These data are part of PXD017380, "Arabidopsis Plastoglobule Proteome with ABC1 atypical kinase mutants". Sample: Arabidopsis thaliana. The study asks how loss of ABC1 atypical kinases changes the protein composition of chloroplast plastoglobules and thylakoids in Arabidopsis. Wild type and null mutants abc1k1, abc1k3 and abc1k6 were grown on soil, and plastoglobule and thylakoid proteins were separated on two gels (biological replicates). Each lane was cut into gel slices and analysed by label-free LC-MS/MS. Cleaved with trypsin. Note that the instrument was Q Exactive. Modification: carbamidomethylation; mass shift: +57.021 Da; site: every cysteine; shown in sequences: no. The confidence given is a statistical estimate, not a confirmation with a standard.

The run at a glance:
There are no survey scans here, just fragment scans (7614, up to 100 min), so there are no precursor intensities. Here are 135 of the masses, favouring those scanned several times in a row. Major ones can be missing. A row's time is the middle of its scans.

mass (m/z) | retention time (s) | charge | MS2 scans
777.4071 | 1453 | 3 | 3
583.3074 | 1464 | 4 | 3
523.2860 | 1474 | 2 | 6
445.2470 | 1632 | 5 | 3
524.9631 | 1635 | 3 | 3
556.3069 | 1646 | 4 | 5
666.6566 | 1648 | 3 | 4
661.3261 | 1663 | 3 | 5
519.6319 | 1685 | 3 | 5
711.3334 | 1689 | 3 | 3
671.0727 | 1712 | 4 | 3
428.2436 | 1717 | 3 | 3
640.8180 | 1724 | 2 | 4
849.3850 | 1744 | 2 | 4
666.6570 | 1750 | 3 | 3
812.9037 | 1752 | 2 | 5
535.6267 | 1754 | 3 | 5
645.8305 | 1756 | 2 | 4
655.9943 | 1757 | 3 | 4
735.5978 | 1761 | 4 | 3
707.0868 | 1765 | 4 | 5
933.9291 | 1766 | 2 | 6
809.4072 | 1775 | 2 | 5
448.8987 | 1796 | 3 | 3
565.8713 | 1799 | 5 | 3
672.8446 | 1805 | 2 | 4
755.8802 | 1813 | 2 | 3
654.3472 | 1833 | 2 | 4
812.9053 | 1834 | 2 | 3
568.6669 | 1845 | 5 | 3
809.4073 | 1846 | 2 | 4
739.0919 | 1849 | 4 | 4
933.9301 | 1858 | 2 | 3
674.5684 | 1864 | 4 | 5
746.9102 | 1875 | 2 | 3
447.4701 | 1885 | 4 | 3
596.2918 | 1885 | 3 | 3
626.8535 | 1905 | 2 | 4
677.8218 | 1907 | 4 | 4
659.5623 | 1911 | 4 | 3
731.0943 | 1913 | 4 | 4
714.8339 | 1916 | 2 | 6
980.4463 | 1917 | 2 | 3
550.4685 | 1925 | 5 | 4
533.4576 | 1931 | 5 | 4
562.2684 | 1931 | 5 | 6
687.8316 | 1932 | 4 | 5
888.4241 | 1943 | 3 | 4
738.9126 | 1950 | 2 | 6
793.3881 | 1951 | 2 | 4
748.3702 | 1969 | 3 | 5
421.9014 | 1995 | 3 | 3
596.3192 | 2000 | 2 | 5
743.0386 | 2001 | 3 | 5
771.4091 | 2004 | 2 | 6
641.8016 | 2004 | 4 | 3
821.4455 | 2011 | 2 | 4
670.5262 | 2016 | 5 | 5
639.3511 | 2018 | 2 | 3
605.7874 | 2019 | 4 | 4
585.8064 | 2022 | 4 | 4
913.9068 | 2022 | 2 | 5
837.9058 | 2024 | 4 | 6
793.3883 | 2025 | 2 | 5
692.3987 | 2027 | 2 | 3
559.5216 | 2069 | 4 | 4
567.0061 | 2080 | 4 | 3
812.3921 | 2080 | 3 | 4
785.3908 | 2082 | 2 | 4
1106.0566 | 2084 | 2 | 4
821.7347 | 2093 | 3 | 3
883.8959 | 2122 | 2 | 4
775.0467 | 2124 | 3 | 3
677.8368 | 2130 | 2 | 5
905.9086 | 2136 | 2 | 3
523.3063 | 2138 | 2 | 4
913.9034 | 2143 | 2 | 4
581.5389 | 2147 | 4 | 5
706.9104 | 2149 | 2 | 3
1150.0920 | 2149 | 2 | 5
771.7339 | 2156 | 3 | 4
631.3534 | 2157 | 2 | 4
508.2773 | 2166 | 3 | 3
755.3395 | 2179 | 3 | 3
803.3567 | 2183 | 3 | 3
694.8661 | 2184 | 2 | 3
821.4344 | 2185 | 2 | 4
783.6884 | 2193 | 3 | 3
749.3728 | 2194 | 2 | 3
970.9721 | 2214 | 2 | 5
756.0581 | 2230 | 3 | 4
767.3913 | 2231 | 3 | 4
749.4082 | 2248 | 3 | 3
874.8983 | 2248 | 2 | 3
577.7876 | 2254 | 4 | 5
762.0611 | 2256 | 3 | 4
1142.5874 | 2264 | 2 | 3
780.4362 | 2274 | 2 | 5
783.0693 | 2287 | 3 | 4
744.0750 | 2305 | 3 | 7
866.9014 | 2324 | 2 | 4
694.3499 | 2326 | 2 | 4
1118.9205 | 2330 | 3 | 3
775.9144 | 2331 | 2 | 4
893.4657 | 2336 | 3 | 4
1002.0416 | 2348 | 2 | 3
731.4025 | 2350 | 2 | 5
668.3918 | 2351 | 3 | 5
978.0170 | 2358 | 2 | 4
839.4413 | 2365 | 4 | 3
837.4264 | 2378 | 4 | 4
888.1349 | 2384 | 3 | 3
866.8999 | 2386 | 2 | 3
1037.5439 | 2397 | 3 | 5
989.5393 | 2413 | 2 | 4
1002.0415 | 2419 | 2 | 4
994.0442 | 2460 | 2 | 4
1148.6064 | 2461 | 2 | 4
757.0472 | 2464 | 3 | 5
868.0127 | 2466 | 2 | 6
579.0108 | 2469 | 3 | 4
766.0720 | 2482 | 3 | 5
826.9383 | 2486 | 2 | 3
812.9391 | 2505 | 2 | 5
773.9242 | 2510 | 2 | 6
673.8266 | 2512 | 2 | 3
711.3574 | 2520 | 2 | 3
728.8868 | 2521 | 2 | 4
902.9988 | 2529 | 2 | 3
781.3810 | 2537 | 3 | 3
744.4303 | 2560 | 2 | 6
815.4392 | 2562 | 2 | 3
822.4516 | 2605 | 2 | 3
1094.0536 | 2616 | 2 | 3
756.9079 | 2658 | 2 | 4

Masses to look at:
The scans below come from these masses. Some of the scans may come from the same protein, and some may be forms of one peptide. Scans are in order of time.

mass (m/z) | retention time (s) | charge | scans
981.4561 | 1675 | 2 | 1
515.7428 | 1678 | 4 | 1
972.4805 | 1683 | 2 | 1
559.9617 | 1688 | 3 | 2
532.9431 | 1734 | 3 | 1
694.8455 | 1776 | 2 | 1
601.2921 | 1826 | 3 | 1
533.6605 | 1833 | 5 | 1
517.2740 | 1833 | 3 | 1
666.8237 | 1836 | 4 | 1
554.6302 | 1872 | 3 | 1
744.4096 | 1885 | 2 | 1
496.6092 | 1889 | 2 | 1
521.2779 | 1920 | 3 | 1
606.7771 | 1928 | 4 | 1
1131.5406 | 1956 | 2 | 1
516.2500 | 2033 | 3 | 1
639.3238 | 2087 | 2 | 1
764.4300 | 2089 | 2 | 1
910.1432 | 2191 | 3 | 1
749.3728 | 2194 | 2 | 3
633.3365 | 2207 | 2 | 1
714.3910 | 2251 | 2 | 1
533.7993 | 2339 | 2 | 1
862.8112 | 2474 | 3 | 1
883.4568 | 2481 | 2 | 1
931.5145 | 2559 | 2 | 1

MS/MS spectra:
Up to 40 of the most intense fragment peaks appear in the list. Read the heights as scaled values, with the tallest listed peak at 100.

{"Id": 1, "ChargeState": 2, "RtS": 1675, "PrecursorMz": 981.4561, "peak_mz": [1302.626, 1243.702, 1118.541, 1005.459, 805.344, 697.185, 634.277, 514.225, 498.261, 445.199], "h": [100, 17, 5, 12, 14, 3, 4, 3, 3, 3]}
Proposed peptide: VSEESQPSLSIGNGGSEER (0.90)
Fragment matches: 1302.626 y13; 805.344 y8; 1005.459 y10; 1118.541 y11; 634.277 y6

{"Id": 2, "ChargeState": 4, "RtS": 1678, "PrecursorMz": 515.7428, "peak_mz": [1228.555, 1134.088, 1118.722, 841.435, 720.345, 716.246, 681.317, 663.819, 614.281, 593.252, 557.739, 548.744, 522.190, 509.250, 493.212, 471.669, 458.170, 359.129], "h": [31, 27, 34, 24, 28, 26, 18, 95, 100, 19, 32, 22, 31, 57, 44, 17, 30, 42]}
Proposed peptide: YDQDVIVLESHDHPGGAAH (0.90)
Fragment matches: 614.281 y12(2+); 663.819 y13(2+); 509.250 y6; 493.212 y10(2+); 557.739 y11(2+); 522.190 b4; 720.345 y14(2+)

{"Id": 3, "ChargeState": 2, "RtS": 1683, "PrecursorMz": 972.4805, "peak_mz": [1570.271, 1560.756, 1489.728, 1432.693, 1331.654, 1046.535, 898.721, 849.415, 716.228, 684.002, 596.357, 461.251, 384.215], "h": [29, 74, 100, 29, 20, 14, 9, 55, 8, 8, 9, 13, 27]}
Proposed peptide: VFHAGTGLDSEGNVVATGGR (0.90)
Fragment matches: 1489.728 y16; 1560.756 y17; 849.415 y18(2+); 1432.693 y15; 1331.654 y14; 1046.535 y11; 461.251 y5

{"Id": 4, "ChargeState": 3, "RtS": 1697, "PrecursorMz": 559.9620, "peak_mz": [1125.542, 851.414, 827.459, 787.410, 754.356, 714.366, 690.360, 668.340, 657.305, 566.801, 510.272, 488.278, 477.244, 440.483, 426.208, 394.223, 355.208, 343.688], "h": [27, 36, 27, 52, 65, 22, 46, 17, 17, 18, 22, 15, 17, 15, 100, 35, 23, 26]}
Proposed peptide: IPEKPYVPPM(+15.99)TSFR (0.90)
Fragment matches: 426.208 y7(2+); 754.356 y6; 787.410 y7-64; 690.360 y6-64; 851.414 y7; 827.459 b7; 510.272 y4; 657.305 y5

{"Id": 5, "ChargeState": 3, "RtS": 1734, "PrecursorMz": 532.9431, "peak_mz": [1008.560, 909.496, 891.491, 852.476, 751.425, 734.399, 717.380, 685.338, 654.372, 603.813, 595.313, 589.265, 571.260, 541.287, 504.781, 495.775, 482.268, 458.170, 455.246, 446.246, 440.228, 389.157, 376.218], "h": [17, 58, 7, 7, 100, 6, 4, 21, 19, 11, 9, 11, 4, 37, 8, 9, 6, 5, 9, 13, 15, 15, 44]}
Proposed peptide: CEVSLVGTPLTHQR (0.99)
Fragment matches: 751.425 y6; 909.496 y8; 376.218 y6(2+); 541.287 y4; 654.372 y5; 1008.560 y9; 440.228 y3; 446.246 y8-18(2+); 589.265 b5; 495.775 y9-18(2+); 455.246 y8(2+); 504.781 y9(2+); 852.476 y7; 891.491 y8-18; 734.399 y6-17; 458.170 b4-18; 571.260 b5-18

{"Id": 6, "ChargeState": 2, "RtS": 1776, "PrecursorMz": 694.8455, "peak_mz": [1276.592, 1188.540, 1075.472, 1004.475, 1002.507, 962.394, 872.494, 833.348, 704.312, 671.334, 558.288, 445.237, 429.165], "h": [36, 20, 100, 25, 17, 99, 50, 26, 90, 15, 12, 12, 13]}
Proposed peptide: ISIIEEPDSEEK (0.90)
Fragment matches: 1075.472 y9; 962.394 y8; 704.312 y6; 833.348 y7; 1188.540 y10

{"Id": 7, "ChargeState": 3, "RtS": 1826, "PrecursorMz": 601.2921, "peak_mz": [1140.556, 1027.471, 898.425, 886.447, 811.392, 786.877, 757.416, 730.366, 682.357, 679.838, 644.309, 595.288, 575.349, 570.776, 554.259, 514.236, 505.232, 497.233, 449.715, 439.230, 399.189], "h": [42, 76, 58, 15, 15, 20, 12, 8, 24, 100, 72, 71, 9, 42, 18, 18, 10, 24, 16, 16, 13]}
Proposed peptide: QTDVAFLESEKDTYR (0.99)
Fragment matches: 679.838 y11(2+); 1027.471 y8; 644.309 y10(2+); 595.288 prec-18(3+); 898.425 y7; 1140.556 y9; 570.776 y9(2+); 682.357 y5; 497.233 b5-18; 786.877 y13(2+); 514.236 y8(2+); 554.259 y4; 449.715 y7(2+); 439.230 y3; 811.392 y6; 886.447 b8-18; 505.232 y8-18(2+)

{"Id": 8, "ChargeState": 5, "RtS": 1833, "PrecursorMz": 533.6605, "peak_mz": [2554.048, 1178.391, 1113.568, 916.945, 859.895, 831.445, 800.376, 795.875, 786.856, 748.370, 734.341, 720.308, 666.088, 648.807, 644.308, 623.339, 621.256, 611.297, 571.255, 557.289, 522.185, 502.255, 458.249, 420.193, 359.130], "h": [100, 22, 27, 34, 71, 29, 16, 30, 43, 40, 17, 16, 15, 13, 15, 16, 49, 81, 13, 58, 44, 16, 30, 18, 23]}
Relative to scan 2, the neutral mass is about 604.32 Da heavier. Recurring here: that scan's b4. Shifted by that mass, divided by the ion's charge: scan 2's y6 to 1113.568 (y11 here), y11(2+) to 859.895 (y16(2+) here).
Proposed peptide: YDQDVIVLESHDHPGGAAHSFEIK (0.90)
Fragment matches: 611.297 y17(3+); 859.895 y16(2+); 557.289 y11(2+); 621.256 b5; 522.185 b4; 786.856 y15-17(2+); 831.445 y7; 1113.568 y11; 734.341 b6; 623.339 y5; 644.308 y18(3+)

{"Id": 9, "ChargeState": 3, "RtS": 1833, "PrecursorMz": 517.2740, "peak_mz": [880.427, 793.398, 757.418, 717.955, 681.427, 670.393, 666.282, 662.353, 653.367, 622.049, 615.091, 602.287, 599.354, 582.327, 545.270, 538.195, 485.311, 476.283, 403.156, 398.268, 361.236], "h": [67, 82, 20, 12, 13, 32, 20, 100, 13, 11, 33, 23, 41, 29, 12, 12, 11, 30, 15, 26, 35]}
Proposed peptide: KAVVSNASMWDTLK (0.90)
Fragment matches: 662.353 y5; 793.398 y6; 880.427 y7; 599.354 b6; 670.393 b7; 582.327 b6-17; 757.418 b8; 653.367 b7-17; 485.311 b5

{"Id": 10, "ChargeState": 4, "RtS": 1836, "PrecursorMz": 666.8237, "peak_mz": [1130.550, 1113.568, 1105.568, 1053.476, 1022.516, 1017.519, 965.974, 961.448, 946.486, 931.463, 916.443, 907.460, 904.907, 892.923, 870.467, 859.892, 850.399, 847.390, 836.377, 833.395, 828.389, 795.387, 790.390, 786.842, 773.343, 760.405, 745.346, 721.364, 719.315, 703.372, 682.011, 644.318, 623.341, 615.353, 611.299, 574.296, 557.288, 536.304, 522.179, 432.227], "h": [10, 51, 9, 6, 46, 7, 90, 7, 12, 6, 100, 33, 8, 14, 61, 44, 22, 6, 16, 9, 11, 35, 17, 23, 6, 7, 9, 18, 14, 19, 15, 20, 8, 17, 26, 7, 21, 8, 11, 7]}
Same neutral mass as scan 8, at another charge and at about the same time. Recurring here: scan 8's b4, y5, y11, y11(2+), y16(2+), y17(3+) and y18(3+).
Proposed peptide: YDQDVIVLESHDHPGGAAHSFEIK (0.90)
Fragment matches: 916.443 y17(2+); 965.974 y18(2+); 1113.568 y11; 1022.516 y19(2+); 859.892 y16(2+); 795.387 y15(2+); 611.299 y17(3+); 557.288 y11(2+); 644.318 y18(3+); 682.011 y19(3+); 946.486 b8; 522.179 b4; 833.395 b7; 623.341 y5; 536.304 y4; 760.405 y6

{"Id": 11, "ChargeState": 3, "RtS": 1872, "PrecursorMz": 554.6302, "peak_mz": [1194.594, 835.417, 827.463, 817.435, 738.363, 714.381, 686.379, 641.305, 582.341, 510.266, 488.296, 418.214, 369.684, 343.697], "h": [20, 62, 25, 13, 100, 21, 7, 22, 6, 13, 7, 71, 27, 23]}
Against scan 4, the neutral mass is about 16.00 Da lighter. Recurring here: scan 4's b7 and y4. Shifted by that mass, divided by the ion's charge: scan 4's y5 to 641.305, y6 to 738.363, y7 to 835.417, y7(2+) to 418.214.
Proposed peptide: IPEKPYVPPMTSFR (0.90)
Fragment matches: 738.363 y6; 418.214 y7(2+); 835.417 y7; 369.684 y6(2+); 827.463 b7; 641.305 y5; 714.381 int(PEKPYV); 1194.594 y10; 510.266 y4

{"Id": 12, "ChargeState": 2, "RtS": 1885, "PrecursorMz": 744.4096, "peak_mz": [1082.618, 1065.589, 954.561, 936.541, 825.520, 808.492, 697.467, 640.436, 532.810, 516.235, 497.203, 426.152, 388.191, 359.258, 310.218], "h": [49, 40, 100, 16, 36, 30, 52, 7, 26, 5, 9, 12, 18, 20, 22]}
Proposed peptide: EYIQEQGAPIVIK (0.99)
Fragment matches: 954.561 y9; 697.467 y7; 1082.618 y10; 1065.589 y10-17; 825.520 y8; 808.492 y8-17; 532.810 y10-18(2+); 359.258 y3; 388.191 b3-18; 936.541 y9-18; 640.436 y6; 516.235 b4-18

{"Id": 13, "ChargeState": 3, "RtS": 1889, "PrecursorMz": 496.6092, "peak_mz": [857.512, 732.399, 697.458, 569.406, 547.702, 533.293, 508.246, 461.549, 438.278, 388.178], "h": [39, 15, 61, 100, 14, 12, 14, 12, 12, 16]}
Proposed peptide: EYIQEQGAPIVIK (0.60); or other (0.40)
Fragment matches: 569.406 y5; 697.458 y7; 533.293 y10-17(2+)

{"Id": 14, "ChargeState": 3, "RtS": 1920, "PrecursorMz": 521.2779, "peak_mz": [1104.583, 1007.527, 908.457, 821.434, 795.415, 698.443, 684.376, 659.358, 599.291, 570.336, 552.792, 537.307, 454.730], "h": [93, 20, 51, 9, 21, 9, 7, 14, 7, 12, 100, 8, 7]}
Proposed peptide: IMGGVPVSHFNIYK (0.99)
Fragment matches: 552.792 y9(2+); 1104.583 y9; 908.457 y7; 1007.527 y8; 659.358 y12(2+); 821.434 y6; 537.307 y4; 684.376 y5; 454.730 y7(2+)

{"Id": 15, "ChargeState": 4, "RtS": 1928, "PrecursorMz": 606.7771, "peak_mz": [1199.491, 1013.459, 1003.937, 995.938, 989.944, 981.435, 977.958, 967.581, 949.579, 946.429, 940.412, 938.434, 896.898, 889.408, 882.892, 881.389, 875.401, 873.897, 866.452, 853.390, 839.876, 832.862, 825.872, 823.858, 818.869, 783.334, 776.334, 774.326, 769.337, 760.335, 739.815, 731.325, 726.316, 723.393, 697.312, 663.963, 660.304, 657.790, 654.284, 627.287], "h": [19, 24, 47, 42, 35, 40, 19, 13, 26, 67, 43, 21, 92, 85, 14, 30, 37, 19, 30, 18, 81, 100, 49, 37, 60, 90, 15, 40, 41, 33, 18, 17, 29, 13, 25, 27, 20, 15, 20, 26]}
Proposed peptide: not identified

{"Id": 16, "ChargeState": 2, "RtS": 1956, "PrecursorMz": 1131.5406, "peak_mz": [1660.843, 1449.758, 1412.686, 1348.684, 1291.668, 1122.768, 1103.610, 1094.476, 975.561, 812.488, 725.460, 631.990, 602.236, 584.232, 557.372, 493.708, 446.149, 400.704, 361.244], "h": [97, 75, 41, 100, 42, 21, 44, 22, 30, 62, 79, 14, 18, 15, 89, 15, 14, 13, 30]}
Proposed peptide: VGDGDTGPNTGGMGAYSPAPVLTK (0.90)
Fragment matches: 1348.684 y14; 1660.843 y17; 557.372 y5; 725.460 y7; 1449.758 y15; 812.488 y8; 1103.610 y11; 1291.668 y13; 975.561 y9; 361.244 y3; 602.236 b7; 584.232 b7-18

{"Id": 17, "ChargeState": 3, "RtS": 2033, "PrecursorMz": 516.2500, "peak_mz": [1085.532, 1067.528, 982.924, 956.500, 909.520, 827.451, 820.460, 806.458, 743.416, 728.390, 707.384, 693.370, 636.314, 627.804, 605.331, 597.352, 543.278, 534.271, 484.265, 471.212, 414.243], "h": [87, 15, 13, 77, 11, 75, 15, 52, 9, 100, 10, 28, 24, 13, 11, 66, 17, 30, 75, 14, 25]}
Proposed peptide: STSWEEVMLHTAR (0.99)
Fragment matches: 728.390 y6; 1085.532 y9; 956.500 y8; 484.265 y4; 827.451 y7; 597.352 y5; 534.271 y9-18(2+); 636.314 y10(2+); 543.278 y9(2+); 1067.528 y9-18; 627.804 y10-17(2+)

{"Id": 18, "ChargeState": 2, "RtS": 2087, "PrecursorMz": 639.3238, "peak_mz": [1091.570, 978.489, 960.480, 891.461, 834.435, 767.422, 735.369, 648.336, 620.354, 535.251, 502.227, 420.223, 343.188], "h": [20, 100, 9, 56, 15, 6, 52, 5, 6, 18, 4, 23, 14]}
Proposed peptide: GELSGVSLDWSK (0.99)
Fragment matches: 978.489 y9; 891.461 y8; 735.369 y6; 420.223 y3; 1091.570 y10; 535.251 y4; 834.435 y7; 960.480 y9-18; 648.336 y5; 502.227 int(SLDW)

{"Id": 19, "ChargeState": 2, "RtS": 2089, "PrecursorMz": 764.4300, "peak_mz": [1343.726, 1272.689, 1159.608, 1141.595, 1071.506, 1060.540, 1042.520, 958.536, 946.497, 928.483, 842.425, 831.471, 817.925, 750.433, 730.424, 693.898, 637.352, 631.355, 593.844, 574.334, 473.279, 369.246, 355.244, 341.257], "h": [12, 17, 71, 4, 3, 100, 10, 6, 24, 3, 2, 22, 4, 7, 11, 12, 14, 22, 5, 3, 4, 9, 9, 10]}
Proposed peptide: IAALVNDTVGTLAGGR (0.99)
Fragment matches: 1060.540 y11; 1159.608 y12; 946.497 y10; 831.471 y9; 631.355 y7; 1272.689 y13; 1343.726 y14; 730.424 y8; 1042.520 y11-18; 341.257 a4; 369.246 b4; 1141.595 y12-18; 473.279 y5; 928.483 y10-18; 574.334 y6

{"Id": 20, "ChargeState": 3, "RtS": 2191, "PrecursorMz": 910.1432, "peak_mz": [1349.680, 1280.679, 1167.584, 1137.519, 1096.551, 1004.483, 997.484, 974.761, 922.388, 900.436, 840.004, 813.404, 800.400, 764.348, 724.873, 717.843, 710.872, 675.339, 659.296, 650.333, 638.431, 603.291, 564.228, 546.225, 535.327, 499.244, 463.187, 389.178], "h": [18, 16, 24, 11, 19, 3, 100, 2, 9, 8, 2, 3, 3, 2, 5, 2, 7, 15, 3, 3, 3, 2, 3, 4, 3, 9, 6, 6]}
Proposed peptide: VISKPLTM(+15.99)GSFGDVLAVPSYDTISSK (0.90)
Fragment matches: 997.484 y9; 1167.584 y11; 1096.551 y10; 1349.680 b13; 1280.679 y12; 675.339 b13(2+); 499.244 y9(2+); 900.436 y8; 724.873 b14(2+); 650.333 y6; 813.404 y7; 564.228 int(PSYDT); 638.431 b6

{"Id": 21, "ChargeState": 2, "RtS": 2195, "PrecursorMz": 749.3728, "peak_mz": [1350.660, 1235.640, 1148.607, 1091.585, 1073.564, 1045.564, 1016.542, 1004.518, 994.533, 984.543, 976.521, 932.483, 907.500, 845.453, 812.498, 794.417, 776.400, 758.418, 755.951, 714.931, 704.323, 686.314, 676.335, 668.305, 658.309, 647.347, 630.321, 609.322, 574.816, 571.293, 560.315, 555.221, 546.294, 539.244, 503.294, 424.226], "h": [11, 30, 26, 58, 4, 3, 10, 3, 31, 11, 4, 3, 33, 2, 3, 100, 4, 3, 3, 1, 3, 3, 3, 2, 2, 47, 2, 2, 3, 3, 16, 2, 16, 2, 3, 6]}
Proposed peptide: FDSGPSLFSGLQSR (0.99)
Fragment matches: 794.417 y7; 1091.585 y10; 647.347 y6; 907.500 y8; 994.533 y9; 1235.640 y12; 1148.607 y11; 560.315 y5; 546.294 y10(2+); 1350.660 y13; 776.400 y7-18; 976.521 y9-18; 686.314 b7-18; 503.294 y4; 704.323 b7; 676.335 a7; 609.322 y12-18(2+); 630.321 y6-17

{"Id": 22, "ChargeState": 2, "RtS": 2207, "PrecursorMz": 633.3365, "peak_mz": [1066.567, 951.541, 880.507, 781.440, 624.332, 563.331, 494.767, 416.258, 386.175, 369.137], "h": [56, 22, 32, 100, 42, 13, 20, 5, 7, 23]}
Proposed peptide: QADAVFAFQLR (0.99)
Fragment matches: 781.440 y6; 1066.567 y9; 624.332 prec-18(2+); 880.507 y7; 369.137 b4-17; 951.541 y8; 563.331 y4; 416.258 y3

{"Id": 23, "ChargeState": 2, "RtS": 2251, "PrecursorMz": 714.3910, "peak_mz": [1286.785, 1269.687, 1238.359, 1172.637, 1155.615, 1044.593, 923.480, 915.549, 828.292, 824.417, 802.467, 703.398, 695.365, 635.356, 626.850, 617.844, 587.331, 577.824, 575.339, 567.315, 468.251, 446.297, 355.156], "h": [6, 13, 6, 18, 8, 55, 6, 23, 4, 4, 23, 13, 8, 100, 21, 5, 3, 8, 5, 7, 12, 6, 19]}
Proposed peptide: SAPQELVQEVLSK (0.99)
Fragment matches: 635.356 y11(2+); 1044.593 y9; 915.549 y8; 802.467 y7; 703.398 y6; 577.824 y10-18(2+); 1155.615 y10-17; 567.315 int(PQELV); 446.297 y4; 575.339 y5

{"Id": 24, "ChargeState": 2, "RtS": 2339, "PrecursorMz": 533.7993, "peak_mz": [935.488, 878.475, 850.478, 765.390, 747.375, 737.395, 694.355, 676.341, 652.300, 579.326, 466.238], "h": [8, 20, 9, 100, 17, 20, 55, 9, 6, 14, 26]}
Proposed peptide: HSQLLDAIGL (0.99)
Fragment matches: 765.390 b7; 694.355 b6; 466.238 b4; 737.395 a7; 878.475 b8; 747.375 b7-18; 579.326 b5; 676.341 b6-18; 850.478 a8; 935.488 b9

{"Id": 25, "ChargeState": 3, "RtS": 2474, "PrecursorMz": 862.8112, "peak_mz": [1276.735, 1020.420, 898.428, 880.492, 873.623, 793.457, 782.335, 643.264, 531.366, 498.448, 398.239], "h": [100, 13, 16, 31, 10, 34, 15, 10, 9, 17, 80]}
Proposed peptide: GVDADQNVVLISVPSVLSPNLAPPGK (0.60); or other (0.40)
Fragment matches: 1276.735 y13; 398.239 y4; 793.457 y8; 880.492 y9; 898.428 b9; 782.335 b8-17

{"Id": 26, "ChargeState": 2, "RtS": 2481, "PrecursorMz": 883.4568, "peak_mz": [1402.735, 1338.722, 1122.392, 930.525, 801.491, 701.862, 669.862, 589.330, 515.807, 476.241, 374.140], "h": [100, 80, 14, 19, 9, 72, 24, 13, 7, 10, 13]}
Proposed peptide: TYVPEM(+15.99)VEVLIDSVR (0.90)
Fragment matches: 1402.735 y12; 1338.722 y12-64; 701.862 y12(2+); 669.862 y12-64(2+); 930.525 y8; 374.140 int(PEM(+15.99)); 589.330 y5; 476.241 y4; 801.491 y7

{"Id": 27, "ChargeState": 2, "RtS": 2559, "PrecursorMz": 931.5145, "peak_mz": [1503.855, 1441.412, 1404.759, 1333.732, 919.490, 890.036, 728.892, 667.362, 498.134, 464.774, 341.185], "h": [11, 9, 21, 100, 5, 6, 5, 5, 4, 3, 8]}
Proposed peptide: SLSAVAPFGIANEIAVFR (0.60); or other (0.40)
Fragment matches: 1333.732 y12; 1404.759 y13; 1503.855 y14; 341.185 b4-18; 919.490 y8; 667.362 y12(2+)

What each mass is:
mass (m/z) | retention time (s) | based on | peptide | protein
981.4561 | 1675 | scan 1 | VSEESQPSLSIGNGGSEER | PUR2
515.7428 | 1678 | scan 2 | YDQDVIVLESHDHPGGAAH | T8L23.23
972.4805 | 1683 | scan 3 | VFHAGTGLDSEGNVVATGGR | PUR2
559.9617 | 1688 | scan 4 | IPEKPYVPPM(+15.99)TSFR | VDE lipocalin domain-containing protein (A0A178VZE0)
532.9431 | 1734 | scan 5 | CEVSLVGTPLTHQR | T8L23.23
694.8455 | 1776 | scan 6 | ISIIEEPDSEEK | VDE lipocalin domain-containing protein (A0A178VZE0)
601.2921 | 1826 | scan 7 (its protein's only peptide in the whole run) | QTDVAFLESEKDTYR | At5g53140 (rests on one peptide)
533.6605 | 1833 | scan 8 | YDQDVIVLESHDHPGGAAHSFEIK | T8L23.23
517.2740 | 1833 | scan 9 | KAVVSNASMWDTLK | T8L23.23
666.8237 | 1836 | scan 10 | YDQDVIVLESHDHPGGAAHSFEIK | T8L23.23
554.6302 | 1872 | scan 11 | IPEKPYVPPMTSFR | VDE lipocalin domain-containing protein (A0A178VZE0)
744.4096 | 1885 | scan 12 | EYIQEQGAPIVIK | PUR2
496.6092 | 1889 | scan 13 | EYIQEQGAPIVIK (uncertain) | PUR2, if the peptide is right
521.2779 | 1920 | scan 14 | IMGGVPVSHFNIYK | PES2
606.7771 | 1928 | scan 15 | unlabelled | -
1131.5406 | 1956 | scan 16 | VGDGDTGPNTGGMGAYSPAPVLTK | PUR2
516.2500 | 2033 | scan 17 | STSWEEVMLHTAR | VDE lipocalin domain-containing protein (A0A178VZE0)
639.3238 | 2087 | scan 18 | GELSGVSLDWSK | PUR2
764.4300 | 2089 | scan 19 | IAALVNDTVGTLAGGR | HXK1
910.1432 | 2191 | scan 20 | VISKPLTM(+15.99)GSFGDVLAVPSYDTISSK | MPPalpha1
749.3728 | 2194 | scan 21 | FDSGPSLFSGLQSR | T8L23.23
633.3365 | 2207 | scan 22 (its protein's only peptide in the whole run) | QADAVFAFQLR | APS2 (rests on one peptide)
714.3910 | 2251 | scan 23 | SAPQELVQEVLSK | BAM5
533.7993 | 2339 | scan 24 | HSQLLDAIGL | T8L23.23
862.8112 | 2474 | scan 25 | GVDADQNVVLISVPSVLSPNLAPPGK (uncertain) | T8L23.23, if the peptide is right
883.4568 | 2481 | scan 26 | TYVPEM(+15.99)VEVLIDSVR | MPPalpha1 (or a close relative)
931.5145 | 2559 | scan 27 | SLSAVAPFGIANEIAVFR (uncertain) | SET domain-containing protein (A0A654ECW4), if the peptide is right

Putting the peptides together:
- Scans 1, 3, 12, 16 and 18: 5 peptides of Phosphoribosylamine--glycine ligase, chloroplastic (PUR2, P52420). These scans cover residues 76-94, 228-240, 313-336, 413-424 and 462-481 of its 532 residues. Scan 13 may belong here too.
- Scans 2, 5, 8, 9, 10, 21 and 24: 6 peptides of Uncharacterized protein T8L23.23 (T8L23.23, Q9FVS7). These scans cover residues 74-97, 101-114, 348-361, 493-506 and 569-578 of its 578 residues. Scan 25 may belong here too.
- Scans 4, 6, 11 and 17: 3 peptides of VDE lipocalin domain-containing protein (AXX17_At2g17420, A0A178VZE0). These scans cover residues 88-100, 308-321 and 509-520 of its 522 residues.
- Scans 20 and 26: 2 peptides of Probable mitochondrial-processing peptidase subunit alpha-1, mitochondrial (MPPalpha1, Q9ZU25). These scans cover residues 168-182 and 476-501 of its 503 residues. 1 of the peptides could also come from a close relative.